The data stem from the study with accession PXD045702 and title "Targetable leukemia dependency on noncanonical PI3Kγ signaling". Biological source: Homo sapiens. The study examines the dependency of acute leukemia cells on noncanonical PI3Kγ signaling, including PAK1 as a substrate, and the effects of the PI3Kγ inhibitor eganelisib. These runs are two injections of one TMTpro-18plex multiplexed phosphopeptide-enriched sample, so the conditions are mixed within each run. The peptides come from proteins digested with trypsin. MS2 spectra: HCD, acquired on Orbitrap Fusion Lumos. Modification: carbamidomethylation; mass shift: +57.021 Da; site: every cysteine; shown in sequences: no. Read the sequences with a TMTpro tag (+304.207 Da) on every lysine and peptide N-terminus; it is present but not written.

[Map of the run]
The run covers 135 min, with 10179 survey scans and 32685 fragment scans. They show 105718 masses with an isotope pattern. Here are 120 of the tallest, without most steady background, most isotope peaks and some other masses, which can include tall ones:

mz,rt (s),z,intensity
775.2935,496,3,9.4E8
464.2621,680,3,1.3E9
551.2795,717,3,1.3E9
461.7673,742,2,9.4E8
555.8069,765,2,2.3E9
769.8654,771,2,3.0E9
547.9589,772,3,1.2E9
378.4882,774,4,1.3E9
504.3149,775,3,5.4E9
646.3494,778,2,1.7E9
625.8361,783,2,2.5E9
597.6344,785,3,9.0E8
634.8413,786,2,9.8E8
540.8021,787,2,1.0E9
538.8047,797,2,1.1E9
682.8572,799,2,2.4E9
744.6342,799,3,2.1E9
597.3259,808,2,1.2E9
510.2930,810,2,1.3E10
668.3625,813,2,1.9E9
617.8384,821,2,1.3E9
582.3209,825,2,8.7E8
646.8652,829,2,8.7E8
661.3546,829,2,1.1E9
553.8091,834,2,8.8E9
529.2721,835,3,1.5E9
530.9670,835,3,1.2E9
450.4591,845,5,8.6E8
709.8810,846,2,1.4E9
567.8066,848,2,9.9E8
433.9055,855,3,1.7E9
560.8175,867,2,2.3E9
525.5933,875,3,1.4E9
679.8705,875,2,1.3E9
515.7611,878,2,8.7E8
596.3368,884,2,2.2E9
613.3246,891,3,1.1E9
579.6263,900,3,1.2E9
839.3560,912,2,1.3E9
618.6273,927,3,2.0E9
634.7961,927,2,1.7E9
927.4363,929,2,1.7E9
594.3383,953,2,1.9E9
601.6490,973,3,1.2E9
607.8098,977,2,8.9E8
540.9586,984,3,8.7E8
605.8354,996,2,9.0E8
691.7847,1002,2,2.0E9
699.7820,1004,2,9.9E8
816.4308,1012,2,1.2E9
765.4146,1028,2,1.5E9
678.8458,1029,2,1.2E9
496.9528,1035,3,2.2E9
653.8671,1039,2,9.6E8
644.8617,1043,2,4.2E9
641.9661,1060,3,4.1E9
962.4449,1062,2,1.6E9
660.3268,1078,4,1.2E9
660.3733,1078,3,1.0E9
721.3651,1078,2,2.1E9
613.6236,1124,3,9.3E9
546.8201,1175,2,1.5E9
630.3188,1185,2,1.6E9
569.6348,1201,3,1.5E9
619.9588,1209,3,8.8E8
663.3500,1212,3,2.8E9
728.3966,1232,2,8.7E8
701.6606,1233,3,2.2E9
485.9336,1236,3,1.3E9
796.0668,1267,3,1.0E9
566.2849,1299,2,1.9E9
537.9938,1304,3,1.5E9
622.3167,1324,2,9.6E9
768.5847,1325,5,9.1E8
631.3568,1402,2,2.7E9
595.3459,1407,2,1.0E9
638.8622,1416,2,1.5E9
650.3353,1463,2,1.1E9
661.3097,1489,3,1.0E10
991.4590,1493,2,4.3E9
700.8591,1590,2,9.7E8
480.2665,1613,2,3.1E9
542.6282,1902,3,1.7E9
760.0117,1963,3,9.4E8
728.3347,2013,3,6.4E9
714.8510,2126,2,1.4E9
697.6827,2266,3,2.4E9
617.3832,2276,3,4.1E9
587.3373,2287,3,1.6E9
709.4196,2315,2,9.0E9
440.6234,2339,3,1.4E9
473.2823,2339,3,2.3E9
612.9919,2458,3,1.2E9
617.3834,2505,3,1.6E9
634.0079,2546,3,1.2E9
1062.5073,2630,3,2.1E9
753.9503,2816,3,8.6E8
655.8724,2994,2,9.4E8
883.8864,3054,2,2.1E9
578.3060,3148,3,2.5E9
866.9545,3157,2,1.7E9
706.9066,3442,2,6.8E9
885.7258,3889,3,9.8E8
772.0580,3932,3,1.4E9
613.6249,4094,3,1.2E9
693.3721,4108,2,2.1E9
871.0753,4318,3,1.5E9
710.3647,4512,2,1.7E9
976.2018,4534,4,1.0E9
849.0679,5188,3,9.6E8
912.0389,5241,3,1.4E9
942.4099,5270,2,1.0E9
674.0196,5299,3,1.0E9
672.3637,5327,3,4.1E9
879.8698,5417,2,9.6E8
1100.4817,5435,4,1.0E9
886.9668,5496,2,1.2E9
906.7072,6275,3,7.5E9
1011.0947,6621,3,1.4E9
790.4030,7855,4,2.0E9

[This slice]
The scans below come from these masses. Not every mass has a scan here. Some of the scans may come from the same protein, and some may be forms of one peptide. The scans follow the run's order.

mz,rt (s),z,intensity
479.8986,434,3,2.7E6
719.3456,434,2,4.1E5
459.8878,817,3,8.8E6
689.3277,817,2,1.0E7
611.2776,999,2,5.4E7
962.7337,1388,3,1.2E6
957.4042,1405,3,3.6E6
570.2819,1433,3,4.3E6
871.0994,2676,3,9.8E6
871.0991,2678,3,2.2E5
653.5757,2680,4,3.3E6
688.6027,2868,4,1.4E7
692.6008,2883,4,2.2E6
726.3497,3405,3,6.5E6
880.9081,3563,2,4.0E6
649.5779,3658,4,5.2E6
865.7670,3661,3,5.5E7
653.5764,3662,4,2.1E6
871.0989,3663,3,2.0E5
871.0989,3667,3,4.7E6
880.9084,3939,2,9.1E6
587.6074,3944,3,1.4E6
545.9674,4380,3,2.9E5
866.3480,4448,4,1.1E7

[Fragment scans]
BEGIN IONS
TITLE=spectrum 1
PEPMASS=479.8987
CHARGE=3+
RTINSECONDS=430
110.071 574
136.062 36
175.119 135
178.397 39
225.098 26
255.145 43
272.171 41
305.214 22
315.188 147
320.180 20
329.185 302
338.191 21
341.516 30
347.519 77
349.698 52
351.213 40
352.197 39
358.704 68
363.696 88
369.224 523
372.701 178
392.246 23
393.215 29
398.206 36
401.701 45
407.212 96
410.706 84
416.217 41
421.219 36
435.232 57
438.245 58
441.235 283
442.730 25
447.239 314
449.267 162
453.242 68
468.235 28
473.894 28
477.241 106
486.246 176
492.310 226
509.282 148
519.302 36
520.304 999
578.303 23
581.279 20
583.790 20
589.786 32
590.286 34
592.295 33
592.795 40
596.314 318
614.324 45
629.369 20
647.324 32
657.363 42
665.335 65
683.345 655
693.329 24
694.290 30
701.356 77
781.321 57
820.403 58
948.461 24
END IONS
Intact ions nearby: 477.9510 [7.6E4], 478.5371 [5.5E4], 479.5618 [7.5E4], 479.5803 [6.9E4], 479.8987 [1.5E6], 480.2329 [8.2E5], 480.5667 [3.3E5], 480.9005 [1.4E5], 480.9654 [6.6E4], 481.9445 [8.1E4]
Possible sequences: {"SGAHSSAS[+79.9663]PPR": 0.90, "SGAHSS[+79.9663]ASPPR": 0.05}
Positional isomers that this scan does not fully resolve.
Source protein: Negative elongation factor E (NELFE, P18615)
Peak identities (first sequence):
- imm H, 110.071
- y1, 175.119
- internal HS, 225.098
- y2-NH3, 255.145
- y2, 272.171
- whole tag, 305.214
- b4-H2O++, 320.180
- b4++, 329.185
- y3-H2O, 351.213
- y3-NH3, 352.197
- b5-H2O++, 363.696
- y3, 369.224
- b5++, 372.701
- b1, 392.246
- b6-H2O++, 407.212
- y8-H3PO4++, 410.706
- b6++, 416.217
- y4-H3PO4, 438.245
- b7-H2O++, 442.730
- precursor-H3PO4+++, 447.239
- b2, 449.267
- precursor-H2O+++, 473.894
- b8-H3PO4++, 486.246
- a3, 492.310
- y5-H3PO4, 509.282
- b3, 520.304
- y6-H3PO4, 596.314
- a4, 629.369
- b4, 657.363
- y7-H3PO4, 683.345
- y6, 694.290
- y7, 781.321
- y8-H3PO4, 820.403
- y10-H3PO4, 948.461

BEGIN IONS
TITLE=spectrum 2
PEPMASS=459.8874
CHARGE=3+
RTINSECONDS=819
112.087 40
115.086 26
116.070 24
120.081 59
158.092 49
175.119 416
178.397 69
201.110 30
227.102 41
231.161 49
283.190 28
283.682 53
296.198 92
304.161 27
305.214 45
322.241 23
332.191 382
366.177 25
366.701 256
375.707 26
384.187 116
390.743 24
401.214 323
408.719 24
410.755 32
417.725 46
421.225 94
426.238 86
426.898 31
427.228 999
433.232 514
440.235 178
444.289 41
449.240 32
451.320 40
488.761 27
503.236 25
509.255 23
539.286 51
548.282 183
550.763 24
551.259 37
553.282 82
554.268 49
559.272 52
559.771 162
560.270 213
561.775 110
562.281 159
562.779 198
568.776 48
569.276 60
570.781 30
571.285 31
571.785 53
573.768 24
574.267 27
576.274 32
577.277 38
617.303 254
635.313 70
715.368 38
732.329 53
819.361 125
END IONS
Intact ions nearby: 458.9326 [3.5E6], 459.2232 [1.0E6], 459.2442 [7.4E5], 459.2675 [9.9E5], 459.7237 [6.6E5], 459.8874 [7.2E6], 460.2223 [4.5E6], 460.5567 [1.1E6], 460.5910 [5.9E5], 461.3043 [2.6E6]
Possible sequences: {"RSDS[+79.9663]FPER": 0.98}
Source protein: Negative elongation factor E (NELFE, P18615)
Peak identities:
- imm R-NH3, 112.087
- imm F, 120.081
- y1-NH3, 158.092
- y1, 175.119
- y3++, 201.110
- internal PE, 227.102
- b1++, 231.161
- y2, 304.161
- whole tag, 305.214
- b3++, 332.191
- b4-H3PO4++, 366.701
- y3-NH3, 384.187
- y3, 401.214
- precursor-H3PO4+++, 427.228
- b5-H3PO4++, 440.235
- b6-H3PO4++, 488.761
- y4, 548.282
- b7-H3PO4++, 553.282
- y5-H3PO4, 617.303
- y6-H3PO4, 732.329
- y7-H3PO4, 819.361

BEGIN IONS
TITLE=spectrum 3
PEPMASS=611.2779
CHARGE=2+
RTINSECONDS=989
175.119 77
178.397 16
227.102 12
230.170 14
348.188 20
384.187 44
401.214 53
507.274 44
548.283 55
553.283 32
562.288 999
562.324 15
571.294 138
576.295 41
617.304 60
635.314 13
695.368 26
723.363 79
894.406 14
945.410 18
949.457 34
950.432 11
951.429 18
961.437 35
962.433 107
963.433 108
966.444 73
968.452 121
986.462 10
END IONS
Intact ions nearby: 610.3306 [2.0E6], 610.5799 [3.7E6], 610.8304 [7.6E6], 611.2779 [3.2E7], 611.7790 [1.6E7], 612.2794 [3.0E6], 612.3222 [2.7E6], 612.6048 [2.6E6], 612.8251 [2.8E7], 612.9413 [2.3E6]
Against scan 2, this peptide measures about 156.10 Da lighter. Recurring here: that scan's y1, y3 and y4.
Possible sequences: {"SDS[+79.9663]FPER": 0.90, "S[+79.9663]DSFPER": 0.05}
Positional isomers that this scan does not fully resolve.
Source protein: Negative elongation factor E (NELFE, P18615)
Peak identities (first sequence):
- y1, 175.119
- internal PE, 227.102
- y3-NH3, 384.187
- y3, 401.214
- b2, 507.274
- y4, 548.283
- precursor-H3PO4++, 562.288
- b3-H3PO4, 576.295
- y5-H3PO4, 617.304
- b4-H3PO4, 723.363
- b6-H3PO4, 949.457

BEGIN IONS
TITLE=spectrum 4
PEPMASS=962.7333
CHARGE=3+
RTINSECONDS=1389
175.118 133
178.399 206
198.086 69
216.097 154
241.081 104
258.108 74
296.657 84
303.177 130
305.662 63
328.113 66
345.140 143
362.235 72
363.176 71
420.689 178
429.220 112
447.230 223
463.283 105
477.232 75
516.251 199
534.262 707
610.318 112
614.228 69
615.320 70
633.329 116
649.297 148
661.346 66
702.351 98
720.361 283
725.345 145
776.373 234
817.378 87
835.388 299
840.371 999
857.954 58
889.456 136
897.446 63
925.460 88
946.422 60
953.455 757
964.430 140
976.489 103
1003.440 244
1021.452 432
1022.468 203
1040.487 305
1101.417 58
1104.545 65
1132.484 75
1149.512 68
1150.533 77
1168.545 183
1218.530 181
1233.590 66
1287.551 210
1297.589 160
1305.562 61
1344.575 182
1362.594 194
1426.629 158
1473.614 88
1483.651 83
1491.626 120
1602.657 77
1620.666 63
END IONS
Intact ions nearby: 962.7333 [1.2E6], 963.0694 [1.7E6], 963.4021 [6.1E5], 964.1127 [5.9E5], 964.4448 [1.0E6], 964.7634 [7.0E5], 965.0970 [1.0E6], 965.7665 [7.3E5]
Possible sequences: {"GTM[+15.9949]DDISQEEGSS[+79.9663]QGEDSVSGSQR": 0.90, "GTM[+15.9949]DDISQEEGS[+79.9663]SQGEDSVSGSQR": 0.05}
Positional isomers that this scan does not fully resolve.
Source protein: Structural maintenance of chromosomes protein 1A (SMC1A, Q14683)
Peak identities (first sequence):
- y1, 175.118
- internal SQ-H2O, 198.086
- internal SQ, 216.097
- internal QE, 258.108
- y2, 303.177
- internal SQE, 345.140
- b1, 362.235
- y4-H2O, 429.220
- y4, 447.230
- b2, 463.283
- y5-H2O, 516.251
- y5, 534.262
- b3, 610.318
- y6-H2O, 615.320
- y6, 633.329
- b4-CH4SO, 661.346
- y7-H2O, 702.351
- y7, 720.361
- b4, 725.345
- b5-CH4SO, 776.373
- y8-H2O, 817.378
- y8, 835.388
- b5, 840.371
- b6-CH4SO, 889.456
- a6, 925.460
- y9-H2O, 946.422
- b6, 953.455
- y9, 964.430
- b7-CH4SO, 976.489
- y10-H2O, 1003.440
- y10, 1021.452
- b7-H2O, 1022.468
- b7, 1040.487
- b8-CH4SO, 1104.545
- y11-NH3, 1132.484
- y11, 1149.512
- b8-H2O, 1150.533
- b8, 1168.545
- y12-H3PO4, 1218.530
- b9-CH4SO, 1233.590
- b9, 1297.589
- y13-H3PO4, 1305.562
- y14-H3PO4, 1362.594
- b10, 1426.629
- b11, 1483.651
- y15-H3PO4, 1491.626
- y16-H3PO4, 1620.666

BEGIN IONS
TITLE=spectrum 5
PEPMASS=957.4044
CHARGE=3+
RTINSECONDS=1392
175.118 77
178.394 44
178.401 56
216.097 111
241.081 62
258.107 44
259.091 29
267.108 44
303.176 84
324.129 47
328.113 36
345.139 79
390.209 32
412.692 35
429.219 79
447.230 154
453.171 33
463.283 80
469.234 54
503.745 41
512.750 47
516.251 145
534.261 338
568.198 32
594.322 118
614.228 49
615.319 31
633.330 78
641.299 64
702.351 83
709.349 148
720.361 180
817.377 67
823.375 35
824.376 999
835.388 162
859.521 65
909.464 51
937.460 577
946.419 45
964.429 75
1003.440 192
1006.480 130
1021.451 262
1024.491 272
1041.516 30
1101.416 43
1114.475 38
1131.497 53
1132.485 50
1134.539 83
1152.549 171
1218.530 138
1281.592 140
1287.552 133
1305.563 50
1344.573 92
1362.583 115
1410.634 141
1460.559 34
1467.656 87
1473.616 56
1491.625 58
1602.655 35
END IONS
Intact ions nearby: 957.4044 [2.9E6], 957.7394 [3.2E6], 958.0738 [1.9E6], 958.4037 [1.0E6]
Relative to scan 4, this peptide measures about 15.99 Da lighter. Recurring here: that scan's y2, y4, y5, y6, y7, y8, y9 and y10. Shifted by that mass: scan 4's b3 to 594.322, b4 to 709.349, b5 to 824.376, b6 to 937.460, b7 to 1024.491.
Possible sequences: {"GTMDDISQEEGSS[+79.9663]QGEDSVSGSQR": 0.90, "GTMDDISQEEGS[+79.9663]SQGEDSVSGSQR": 0.05}
Positional isomers that this scan does not fully resolve.
Source protein: Structural maintenance of chromosomes protein 1A (SMC1A, Q14683)
Peak identities (first sequence):
- y1, 175.118
- internal SQ, 216.097
- internal EE-H2O, 241.081
- internal QE, 258.107
- internal EE, 259.091
- y2, 303.176
- internal SQE, 345.139
- y3, 390.209
- y4-H2O, 429.219
- y4, 447.230
- b2, 463.283
- y5-H2O, 516.251
- y5, 534.261
- b3, 594.322
- y6-H2O, 615.319
- y6, 633.330
- y7-H2O, 702.351
- b4, 709.349
- y7, 720.361
- y8-H2O, 817.377
- b5, 824.376
- y8, 835.388
- a6, 909.464
- b6, 937.460
- y9-H2O, 946.419
- y9, 964.429
- y10-H2O, 1003.440
- b7-H2O, 1006.480
- y10, 1021.451
- b7, 1024.491
- y11-H2O, 1131.497
- y11-NH3, 1132.485
- b8-H2O, 1134.539
- b8, 1152.549
- y12-H3PO4, 1218.530
- b9, 1281.592
- y13-H3PO4, 1305.563
- y14-H3PO4, 1362.583
- b10, 1410.634
- y14, 1460.559
- b11, 1467.656
- y15-H3PO4, 1491.625

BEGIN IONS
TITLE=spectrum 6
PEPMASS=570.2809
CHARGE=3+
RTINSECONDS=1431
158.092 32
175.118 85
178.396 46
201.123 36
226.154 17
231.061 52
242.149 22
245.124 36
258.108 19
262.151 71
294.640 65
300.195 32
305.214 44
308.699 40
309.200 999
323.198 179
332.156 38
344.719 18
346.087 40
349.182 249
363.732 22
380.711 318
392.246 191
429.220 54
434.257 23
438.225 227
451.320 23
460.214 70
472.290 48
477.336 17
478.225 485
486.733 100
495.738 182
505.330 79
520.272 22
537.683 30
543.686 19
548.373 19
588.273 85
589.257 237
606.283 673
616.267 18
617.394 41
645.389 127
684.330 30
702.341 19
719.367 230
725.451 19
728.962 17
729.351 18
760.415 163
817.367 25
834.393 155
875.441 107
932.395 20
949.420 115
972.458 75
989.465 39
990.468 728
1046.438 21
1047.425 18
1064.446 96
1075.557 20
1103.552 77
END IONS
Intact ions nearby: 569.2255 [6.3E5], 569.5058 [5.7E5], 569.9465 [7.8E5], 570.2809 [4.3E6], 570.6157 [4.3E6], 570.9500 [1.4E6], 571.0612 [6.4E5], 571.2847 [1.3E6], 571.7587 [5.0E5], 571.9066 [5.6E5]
Possible sequences: {"SIS[-18.0106]ADDDLQESSR": 0.90}
Source protein: Negative elongation factor E (NELFE, P18615)
Peak identities:
- y1-NH3, 158.092
- y1, 175.118
- internal DD, 231.061
- internal LQ, 242.149
- y2-NH3, 245.124
- internal QE, 258.108
- y2, 262.151
- y5-H2O++, 294.640
- whole tag, 305.214
- y3-NH3, 332.156
- internal DDD, 346.087
- y3, 349.182
- b1, 392.246
- y4-H2O, 460.214
- a2, 477.336
- y4, 478.225
- b2, 505.330
- y5-H2O, 588.273
- y5-NH3, 589.257
- y5, 606.283
- a4, 617.394
- b4, 645.389
- y6-NH3, 702.341
- y6, 719.367
- b5, 760.415
- y7-NH3, 817.367
- y7, 834.393
- b6, 875.441
- y8-NH3, 932.395
- y8, 949.420
- b7-H2O, 972.458
- b7, 990.468
- y9-H2O, 1046.438
- y9-NH3, 1047.425
- y9, 1064.446
- a8, 1075.557
- b8, 1103.552

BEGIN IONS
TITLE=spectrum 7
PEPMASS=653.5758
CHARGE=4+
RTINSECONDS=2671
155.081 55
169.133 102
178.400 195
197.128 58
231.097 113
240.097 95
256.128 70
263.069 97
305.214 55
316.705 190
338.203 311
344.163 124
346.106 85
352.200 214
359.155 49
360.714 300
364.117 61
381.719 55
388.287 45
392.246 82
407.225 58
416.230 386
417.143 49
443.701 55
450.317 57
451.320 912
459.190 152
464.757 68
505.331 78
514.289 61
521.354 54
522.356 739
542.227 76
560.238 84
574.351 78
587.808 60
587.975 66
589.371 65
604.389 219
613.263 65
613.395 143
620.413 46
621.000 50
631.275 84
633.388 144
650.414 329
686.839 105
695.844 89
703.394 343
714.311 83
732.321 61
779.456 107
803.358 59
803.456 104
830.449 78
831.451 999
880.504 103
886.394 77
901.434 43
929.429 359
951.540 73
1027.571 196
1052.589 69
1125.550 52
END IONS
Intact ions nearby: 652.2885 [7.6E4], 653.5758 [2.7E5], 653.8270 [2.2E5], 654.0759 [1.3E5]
Possible sequences: {"SLS[+79.9663]EQPVM[+15.9949]DTATATEQAK": 0.98}
Source protein: Negative elongation factor E (NELFE, P18615)
Peak identities:
- internal PV-CO, 169.133
- internal PV, 197.128
- internal TE, 231.097
- internal M[+15.9949]D, 263.069
- whole tag, 305.214
- internal PVM[+15.9949], 344.163
- internal M[+15.9949]DT-H2O, 346.106
- internal TEQ, 359.155
- internal M[+15.9949]DT, 364.117
- y4-NH3++, 381.719
- b1, 392.246
- y1, 451.320
- internal PVM[+15.9949]D, 459.190
- b2, 505.331
- y2, 522.356
- internal PVM[+15.9949]DT, 560.238
- b3-H3PO4, 574.351
- internal PVM[+15.9949]DTA, 631.275
- y3-NH3, 633.388
- y3, 650.414
- b4-H3PO4, 703.394
- y4, 779.456
- b5-H3PO4, 831.451
- y5, 880.504
- a5, 901.434
- b5, 929.429
- y6, 951.540
- b7-H3PO4, 1027.571
- y7, 1052.589
- b7, 1125.550

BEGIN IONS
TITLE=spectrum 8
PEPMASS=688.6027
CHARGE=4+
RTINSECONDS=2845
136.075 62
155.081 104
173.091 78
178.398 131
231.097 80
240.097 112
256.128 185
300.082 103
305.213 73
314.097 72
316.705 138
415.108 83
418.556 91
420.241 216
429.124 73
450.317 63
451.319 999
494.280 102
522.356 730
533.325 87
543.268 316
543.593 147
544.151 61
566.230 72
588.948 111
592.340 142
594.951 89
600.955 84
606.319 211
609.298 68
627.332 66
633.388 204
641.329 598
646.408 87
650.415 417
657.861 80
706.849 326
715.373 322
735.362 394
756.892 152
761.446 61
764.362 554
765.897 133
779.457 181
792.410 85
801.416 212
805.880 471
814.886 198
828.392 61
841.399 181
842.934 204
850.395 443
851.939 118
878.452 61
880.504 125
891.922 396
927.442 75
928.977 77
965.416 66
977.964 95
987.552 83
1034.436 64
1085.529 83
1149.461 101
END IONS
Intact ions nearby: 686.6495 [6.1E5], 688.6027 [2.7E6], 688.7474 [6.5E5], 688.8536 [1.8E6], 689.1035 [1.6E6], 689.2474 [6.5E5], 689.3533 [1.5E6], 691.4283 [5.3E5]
Against scan 7, this peptide measures about 140.11 Da heavier. Shared peaks include scan 7's y1, y2, y3, y4 and y5.
Possible sequences: {"RSLS[+79.9663]EQPVMDTATATEQAK": 0.85, "RS[+79.9663]LSEQPVMDTATATEQAK": 0.15}
Positional isomers that this scan does not fully resolve.
Source protein: Negative elongation factor E (NELFE, P18615)
Peak identities (first sequence):
- internal TA-H2O, 155.081
- internal TA, 173.091
- internal TE, 231.097
- whole tag, 305.213
- y1, 451.319
- b6-H3PO4++, 494.280
- y2, 522.356
- b6++, 543.268
- b8-H3PO4++, 592.340
- y3-NH3, 633.388
- b8++, 641.329
- y3, 650.415
- b9-H3PO4++, 657.861
- b9++, 706.849
- b10-H3PO4++, 715.373
- y4-H2O, 761.446
- b10++, 764.362
- b11-H3PO4++, 765.897
- y4, 779.457
- b12-H3PO4++, 801.416
- b11-H2O++, 805.880
- b11++, 814.886
- b12-H2O++, 841.399
- b13-H3PO4++, 851.939
- y5, 880.504
- b13-H2O++, 891.922
- b14-H2O++, 927.442
- b15-H2O++, 977.964
- b6-H3PO4, 987.552
- b6, 1085.529

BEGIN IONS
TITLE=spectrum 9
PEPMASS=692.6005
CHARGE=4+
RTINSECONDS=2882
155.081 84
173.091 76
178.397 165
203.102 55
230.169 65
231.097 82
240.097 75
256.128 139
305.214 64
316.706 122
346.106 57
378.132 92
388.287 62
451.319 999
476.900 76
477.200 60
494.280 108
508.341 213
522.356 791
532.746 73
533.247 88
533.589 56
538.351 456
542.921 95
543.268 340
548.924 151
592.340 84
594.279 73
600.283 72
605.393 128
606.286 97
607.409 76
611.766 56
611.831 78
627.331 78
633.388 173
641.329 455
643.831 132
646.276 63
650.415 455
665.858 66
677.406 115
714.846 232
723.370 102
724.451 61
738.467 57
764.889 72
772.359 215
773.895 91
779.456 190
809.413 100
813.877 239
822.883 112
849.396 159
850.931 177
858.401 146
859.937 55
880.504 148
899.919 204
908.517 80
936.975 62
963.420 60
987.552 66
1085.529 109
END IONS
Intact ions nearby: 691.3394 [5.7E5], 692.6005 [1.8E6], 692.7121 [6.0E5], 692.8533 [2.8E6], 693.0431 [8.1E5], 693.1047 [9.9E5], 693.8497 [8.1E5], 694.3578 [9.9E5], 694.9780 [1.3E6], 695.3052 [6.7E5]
Compared with scan 8, this peptide measures about 15.99 Da heavier. The peaks in common include that scan's b6, b6++, b8++, y1, y2, y3, y4 and y5. Moved by the same mass, divided by the ion's charge: that scan's b9++ to 714.846, b10++ to 772.359, b11++ to 822.883.
Possible sequences: {"RSLS[+79.9663]EQPVM[+15.9949]DTATATEQAK": 0.80, "RS[+79.9663]LSEQPVM[+15.9949]DTATATEQAK": 0.15}
Positional isomers that this scan does not fully resolve.
Source protein: Negative elongation factor E (NELFE, P18615)
Peak identities (first sequence):
- internal TA-H2O, 155.081
- internal TA, 173.091
- internal TE-CO, 203.102
- internal TE, 231.097
- whole tag, 305.214
- y1, 451.319
- b6-H3PO4++, 494.280
- y2, 522.356
- b6++, 543.268
- b8-H3PO4++, 592.340
- y3-NH3, 633.388
- b8++, 641.329
- y3, 650.415
- b9-H3PO4++, 665.858
- b9++, 714.846
- b10-H3PO4++, 723.370
- b10++, 772.359
- b11-H3PO4++, 773.895
- y4, 779.456
- b12-H3PO4++, 809.413
- b11-H2O++, 813.877
- b11++, 822.883
- b12-H2O++, 849.396
- b12++, 858.401
- b13-H3PO4++, 859.937
- y5, 880.504
- b13-H2O++, 899.919
- b6-H3PO4, 987.552
- b6, 1085.529

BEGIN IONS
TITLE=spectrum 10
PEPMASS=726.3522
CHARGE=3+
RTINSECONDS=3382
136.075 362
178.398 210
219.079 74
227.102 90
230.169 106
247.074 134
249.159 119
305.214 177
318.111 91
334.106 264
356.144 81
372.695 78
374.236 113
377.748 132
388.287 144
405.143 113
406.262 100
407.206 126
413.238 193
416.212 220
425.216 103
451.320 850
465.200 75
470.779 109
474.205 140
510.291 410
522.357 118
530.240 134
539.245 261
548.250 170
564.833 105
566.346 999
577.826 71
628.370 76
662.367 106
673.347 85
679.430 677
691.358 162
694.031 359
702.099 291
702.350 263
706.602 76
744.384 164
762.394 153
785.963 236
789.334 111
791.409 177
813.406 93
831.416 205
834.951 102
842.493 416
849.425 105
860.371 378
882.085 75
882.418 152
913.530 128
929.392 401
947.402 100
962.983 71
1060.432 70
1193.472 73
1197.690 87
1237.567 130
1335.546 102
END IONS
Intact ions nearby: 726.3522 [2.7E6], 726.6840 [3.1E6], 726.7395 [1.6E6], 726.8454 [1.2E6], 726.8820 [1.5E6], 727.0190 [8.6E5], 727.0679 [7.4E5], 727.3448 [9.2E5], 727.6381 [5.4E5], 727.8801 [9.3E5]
Possible sequences: {"TS[+79.9663]SEASMDAAYLDK": 0.55, "TSS[+79.9663]EASMDAAYLDK": 0.45}
Positional isomers that this scan does not fully resolve.
Source protein: ORC ubiquitin ligase 1 (OBI1, Q5W0B1)
Peak identities (first sequence):
- imm Y, 136.075
- internal SM, 219.079
- internal MD, 247.074
- whole tag, 305.214
- internal MDA, 318.111
- internal SMD, 334.106
- internal ASMD, 405.143
- b1, 406.262
- y4-NH3++, 413.238
- y1, 451.320
- y2, 566.346
- y3, 679.430
- b4-H3PO4, 691.358
- b5-H3PO4, 762.394
- b4, 789.334
- y4, 842.493
- b6-H3PO4, 849.425
- b5, 860.371
- y5, 913.530
- b6-H2O, 929.392
- b6, 947.402
- b7-H2O, 1060.432
- b8, 1193.472
- b10-H3PO4, 1237.567
- b10, 1335.546

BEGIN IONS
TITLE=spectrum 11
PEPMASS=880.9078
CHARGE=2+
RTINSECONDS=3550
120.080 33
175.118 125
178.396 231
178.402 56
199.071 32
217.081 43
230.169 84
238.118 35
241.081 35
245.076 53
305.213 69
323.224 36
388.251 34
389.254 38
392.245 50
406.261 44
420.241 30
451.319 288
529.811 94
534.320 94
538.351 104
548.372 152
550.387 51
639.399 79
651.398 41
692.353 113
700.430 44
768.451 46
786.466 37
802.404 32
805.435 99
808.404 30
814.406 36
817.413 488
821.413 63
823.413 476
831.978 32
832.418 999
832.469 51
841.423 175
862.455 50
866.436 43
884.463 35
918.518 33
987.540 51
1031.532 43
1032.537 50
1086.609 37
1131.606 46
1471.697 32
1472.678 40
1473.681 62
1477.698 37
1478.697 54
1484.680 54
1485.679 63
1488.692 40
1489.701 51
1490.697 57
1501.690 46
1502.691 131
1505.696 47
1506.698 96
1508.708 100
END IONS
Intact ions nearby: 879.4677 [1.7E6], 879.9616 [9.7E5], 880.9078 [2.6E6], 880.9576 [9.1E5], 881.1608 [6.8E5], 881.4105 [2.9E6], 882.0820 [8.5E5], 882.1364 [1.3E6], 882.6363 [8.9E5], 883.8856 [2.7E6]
Possible sequences: {"SLYESFVS[+79.9663]SSDR": 0.30, "SLYESFVSSS[+79.9663]DR": 0.30, "SLYESFVSS[+79.9663]SDR": 0.25}
Positional isomers that this scan does not fully resolve.
Source protein: Negative elongation factor E (NELFE, P18615)
Peak identities (first sequence):
- imm F, 120.080
- y1, 175.118
- whole tag, 305.213
- b1, 392.245
- b5, 884.463
- b6, 1031.532
- b6 13C, 1032.537

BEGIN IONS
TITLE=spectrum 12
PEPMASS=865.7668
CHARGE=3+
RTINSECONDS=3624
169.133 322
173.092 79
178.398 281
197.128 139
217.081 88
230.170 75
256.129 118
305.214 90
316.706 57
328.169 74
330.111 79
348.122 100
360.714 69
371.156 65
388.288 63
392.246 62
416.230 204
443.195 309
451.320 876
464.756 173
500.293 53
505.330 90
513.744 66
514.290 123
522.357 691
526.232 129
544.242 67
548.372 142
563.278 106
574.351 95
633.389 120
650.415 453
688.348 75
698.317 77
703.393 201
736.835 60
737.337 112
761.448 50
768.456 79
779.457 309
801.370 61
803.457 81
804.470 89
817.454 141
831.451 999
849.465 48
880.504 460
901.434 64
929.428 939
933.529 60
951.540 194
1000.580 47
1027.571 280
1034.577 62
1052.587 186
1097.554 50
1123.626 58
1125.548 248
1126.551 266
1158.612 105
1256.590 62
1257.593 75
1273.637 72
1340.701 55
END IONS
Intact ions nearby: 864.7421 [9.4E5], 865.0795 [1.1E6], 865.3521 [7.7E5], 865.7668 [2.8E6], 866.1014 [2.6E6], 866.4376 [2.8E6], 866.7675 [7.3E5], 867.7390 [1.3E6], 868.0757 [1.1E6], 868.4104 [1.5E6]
Compared with scan 7, this peptide measures about 16.00 Da lighter. Shared peaks include scan 7's b7, y1, y2, y3, y4, y5, y6 and y7.
Possible sequences: {"SLS[+79.9663]EQPVMDTATATEQAK": 0.99}
Source protein: Negative elongation factor E (NELFE, P18615)
Peak identities:
- internal PV-CO, 169.133
- internal TA, 173.092
- internal PV, 197.128
- internal DT, 217.081
- whole tag, 305.214
- internal PVM, 328.169
- internal MDT-H2O, 330.111
- internal MDT, 348.122
- b1, 392.246
- internal PVMD, 443.195
- y1, 451.320
- b2, 505.330
- y2, 522.357
- internal PVMDT, 544.242
- b3-H3PO4, 574.351
- y3-NH3, 633.389
- y3, 650.415
- b4-H3PO4, 703.393
- y4-H2O, 761.448
- y4, 779.457
- b4, 801.370
- b5-H3PO4, 831.451
- y5, 880.504
- a5, 901.434
- b5, 929.428
- y6-H2O, 933.529
- y6, 951.540
- b7-H3PO4, 1027.571
- y7-H2O, 1034.577
- y7, 1052.587
- a7, 1097.554
- y8, 1123.626
- b7, 1125.548
- b7 13C, 1126.551
- b8-H3PO4, 1158.612
- b8, 1256.590
- b8 13C, 1257.593
- b9-H3PO4, 1273.637

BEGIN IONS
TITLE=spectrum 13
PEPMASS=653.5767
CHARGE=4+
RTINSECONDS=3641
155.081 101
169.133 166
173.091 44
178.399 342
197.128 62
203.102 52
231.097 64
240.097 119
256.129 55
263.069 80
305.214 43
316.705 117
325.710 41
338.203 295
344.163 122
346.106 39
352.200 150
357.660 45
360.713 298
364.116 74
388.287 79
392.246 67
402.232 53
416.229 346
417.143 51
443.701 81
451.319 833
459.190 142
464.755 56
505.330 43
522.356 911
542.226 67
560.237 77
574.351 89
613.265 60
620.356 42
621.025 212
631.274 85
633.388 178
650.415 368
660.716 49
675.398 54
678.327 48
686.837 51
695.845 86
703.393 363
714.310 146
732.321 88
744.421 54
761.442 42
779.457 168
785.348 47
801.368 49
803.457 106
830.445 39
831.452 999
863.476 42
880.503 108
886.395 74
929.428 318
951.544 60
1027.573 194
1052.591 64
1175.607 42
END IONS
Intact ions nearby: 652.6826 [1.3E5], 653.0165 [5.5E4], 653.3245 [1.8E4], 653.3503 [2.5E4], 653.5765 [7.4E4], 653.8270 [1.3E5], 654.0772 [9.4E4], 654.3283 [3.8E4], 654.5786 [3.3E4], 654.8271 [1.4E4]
Same precursor as scan 7, but 16 min later. Recurring here: that scan's b5, y1, y2, y3, y4, y5, y6 and y7.
Possible sequences: {"SLS[+79.9663]EQPVM[+15.9949]DTATATEQAK": 0.98}
Source protein: Negative elongation factor E (NELFE, P18615)
Peak identities:
- internal TA-H2O, 155.081
- internal PV-CO, 169.133
- internal TA, 173.091
- internal PV, 197.128
- internal TE-CO, 203.102
- internal TE, 231.097
- internal M[+15.9949]D, 263.069
- whole tag, 305.214
- y3++, 325.710
- internal PVM[+15.9949], 344.163
- internal M[+15.9949]DT-H2O, 346.106
- internal M[+15.9949]DT, 364.116
- b1, 392.246
- y1, 451.319
- internal PVM[+15.9949]D, 459.190
- b2, 505.330
- y2, 522.356
- internal PVM[+15.9949]DT, 560.237
- b3-H3PO4, 574.351
- internal PVM[+15.9949]DTA, 631.274
- y3-NH3, 633.388
- y3, 650.415
- b4-H3PO4, 703.393
- y4-H2O, 761.442
- y4, 779.457
- b4, 801.368
- b5-H3PO4, 831.452
- y5-NH3, 863.476
- y5, 880.503
- b5, 929.428
- y6, 951.544
- b7-H3PO4, 1027.573
- y7, 1052.591

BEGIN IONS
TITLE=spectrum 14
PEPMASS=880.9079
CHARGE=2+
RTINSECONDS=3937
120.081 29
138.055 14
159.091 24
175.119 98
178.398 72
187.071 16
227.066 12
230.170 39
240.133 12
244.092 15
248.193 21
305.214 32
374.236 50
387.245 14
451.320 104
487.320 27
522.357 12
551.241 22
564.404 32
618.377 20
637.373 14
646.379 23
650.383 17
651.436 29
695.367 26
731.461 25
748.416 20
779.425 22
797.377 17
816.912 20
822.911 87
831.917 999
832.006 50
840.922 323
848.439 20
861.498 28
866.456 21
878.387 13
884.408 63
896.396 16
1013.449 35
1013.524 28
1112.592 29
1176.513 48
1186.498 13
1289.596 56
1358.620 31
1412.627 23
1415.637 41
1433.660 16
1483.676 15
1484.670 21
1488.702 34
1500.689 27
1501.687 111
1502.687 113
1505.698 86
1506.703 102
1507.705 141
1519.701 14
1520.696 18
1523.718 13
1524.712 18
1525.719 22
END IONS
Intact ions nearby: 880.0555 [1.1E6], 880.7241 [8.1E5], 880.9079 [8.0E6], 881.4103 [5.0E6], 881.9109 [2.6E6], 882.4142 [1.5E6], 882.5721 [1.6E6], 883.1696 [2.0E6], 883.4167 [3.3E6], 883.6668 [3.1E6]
Possible sequences: {"S[+79.9663]LYESFVSSSDR": 0.99}
Source protein: Negative elongation factor E (NELFE, P18615)
Peak identities:
- imm F, 120.081
- y1, 175.119
- whole tag, 305.214
- b2-H3PO4, 487.320
- y5, 551.241
- b3-H3PO4, 650.383
- b4-H3PO4, 779.425
- y7, 797.377
- precursor-H3PO4++, 831.917
- b5-H3PO4, 866.456
- y8, 884.408
- y9, 1013.449
- b6-H3PO4, 1013.524
- b7-H3PO4, 1112.592
- y10, 1176.513
- y11, 1289.596
- b11-H3PO4, 1488.702

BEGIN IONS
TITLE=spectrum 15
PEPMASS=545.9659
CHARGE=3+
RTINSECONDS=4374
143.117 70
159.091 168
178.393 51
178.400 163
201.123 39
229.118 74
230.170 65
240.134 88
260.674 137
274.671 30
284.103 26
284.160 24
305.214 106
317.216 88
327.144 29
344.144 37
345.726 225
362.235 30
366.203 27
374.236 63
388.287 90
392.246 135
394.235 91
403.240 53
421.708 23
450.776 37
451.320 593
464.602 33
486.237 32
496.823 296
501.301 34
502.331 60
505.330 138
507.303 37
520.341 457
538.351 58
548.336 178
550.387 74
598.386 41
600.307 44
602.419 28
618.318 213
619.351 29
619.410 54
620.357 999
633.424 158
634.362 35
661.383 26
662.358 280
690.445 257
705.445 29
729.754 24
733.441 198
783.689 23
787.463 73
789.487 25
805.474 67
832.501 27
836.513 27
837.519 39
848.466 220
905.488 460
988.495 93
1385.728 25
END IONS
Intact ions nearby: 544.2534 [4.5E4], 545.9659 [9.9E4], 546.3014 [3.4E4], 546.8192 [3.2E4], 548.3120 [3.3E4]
Possible sequences: {"SLDLDGLS[+79.9663]K": 0.99}
Source protein: ORC ubiquitin ligase 1 (OBI1, Q5W0B1)
Peak identities:
- internal LD-CO, 201.123
- internal LD, 229.118
- y2-H3PO4++, 260.674
- whole tag, 305.214
- y3-H3PO4++, 317.216
- internal DLD, 344.144
- y4-H3PO4++, 345.726
- y3++, 366.203
- b1, 392.246
- y5-H3PO4++, 403.240
- y1, 451.320
- b2, 505.330
- y2-H3PO4, 520.341
- y2-H2O, 600.307
- y2, 618.318
- b3, 620.357
- y3-H3PO4, 633.424
- y4-H3PO4, 690.445
- a4, 705.445
- b4, 733.441
- y5-H3PO4, 805.474
- b5, 848.466
- b6, 905.488

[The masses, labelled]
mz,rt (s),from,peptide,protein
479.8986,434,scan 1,SGAHSSAS[+79.9663]PPR (site uncertain),NELFE
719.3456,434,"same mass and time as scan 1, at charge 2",SGAHSSAS[+79.9663]PPR (site uncertain),NELFE
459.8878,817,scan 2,RSDS[+79.9663]FPER,NELFE
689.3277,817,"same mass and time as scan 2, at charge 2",RSDS[+79.9663]FPER,NELFE
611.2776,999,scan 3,SDS[+79.9663]FPER (site uncertain),NELFE
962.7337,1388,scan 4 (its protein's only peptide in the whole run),GTM[+15.9949]DDISQEEGSS[+79.9663]QGEDSVSGSQR (site uncertain),SMC1A (rests on one peptide)
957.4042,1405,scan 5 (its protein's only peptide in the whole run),GTMDDISQEEGSS[+79.9663]QGEDSVSGSQR (site uncertain),SMC1A (rests on one peptide)
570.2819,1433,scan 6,SIS[-18.0106]ADDDLQESSR,NELFE
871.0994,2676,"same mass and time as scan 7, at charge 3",SLS[+79.9663]EQPVM[+15.9949]DTATATEQAK,NELFE
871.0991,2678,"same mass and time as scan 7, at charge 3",SLS[+79.9663]EQPVM[+15.9949]DTATATEQAK,NELFE
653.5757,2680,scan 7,SLS[+79.9663]EQPVM[+15.9949]DTATATEQAK,NELFE
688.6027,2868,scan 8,RSLS[+79.9663]EQPVMDTATATEQAK (site uncertain),NELFE
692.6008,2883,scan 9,RSLS[+79.9663]EQPVM[+15.9949]DTATATEQAK (site uncertain),NELFE
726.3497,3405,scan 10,TS[+79.9663]SEASMDAAYLDK (site uncertain),OBI1
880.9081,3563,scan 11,SLYESFVS[+79.9663]SSDR (site uncertain),NELFE
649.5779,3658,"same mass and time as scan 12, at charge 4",SLS[+79.9663]EQPVMDTATATEQAK,NELFE
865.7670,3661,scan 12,SLS[+79.9663]EQPVMDTATATEQAK,NELFE
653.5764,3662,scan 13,SLS[+79.9663]EQPVM[+15.9949]DTATATEQAK,NELFE
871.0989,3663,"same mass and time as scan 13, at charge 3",SLS[+79.9663]EQPVM[+15.9949]DTATATEQAK,NELFE
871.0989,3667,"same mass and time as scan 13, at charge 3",SLS[+79.9663]EQPVM[+15.9949]DTATATEQAK,NELFE
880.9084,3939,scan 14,S[+79.9663]LYESFVSSSDR,NELFE
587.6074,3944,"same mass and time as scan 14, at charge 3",S[+79.9663]LYESFVSSSDR,NELFE
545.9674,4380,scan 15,SLDLDGLS[+79.9663]K,OBI1
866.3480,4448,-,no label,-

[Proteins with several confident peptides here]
- Scans 1, 2, 3, 6, 7, 8, 9, 11, 12, 13 and 14: 7 peptides of Negative elongation factor E (NELFE, P18615). These scans cover residues 48-66, 113-125, 131-142, 174-184 and 248-255 of its 380 residues.
- Scans 10 and 15: 2 peptides of ORC ubiquitin ligase 1 (OBI1, Q5W0B1). These scans cover residues 524-537 and 561-569 of its 726 residues.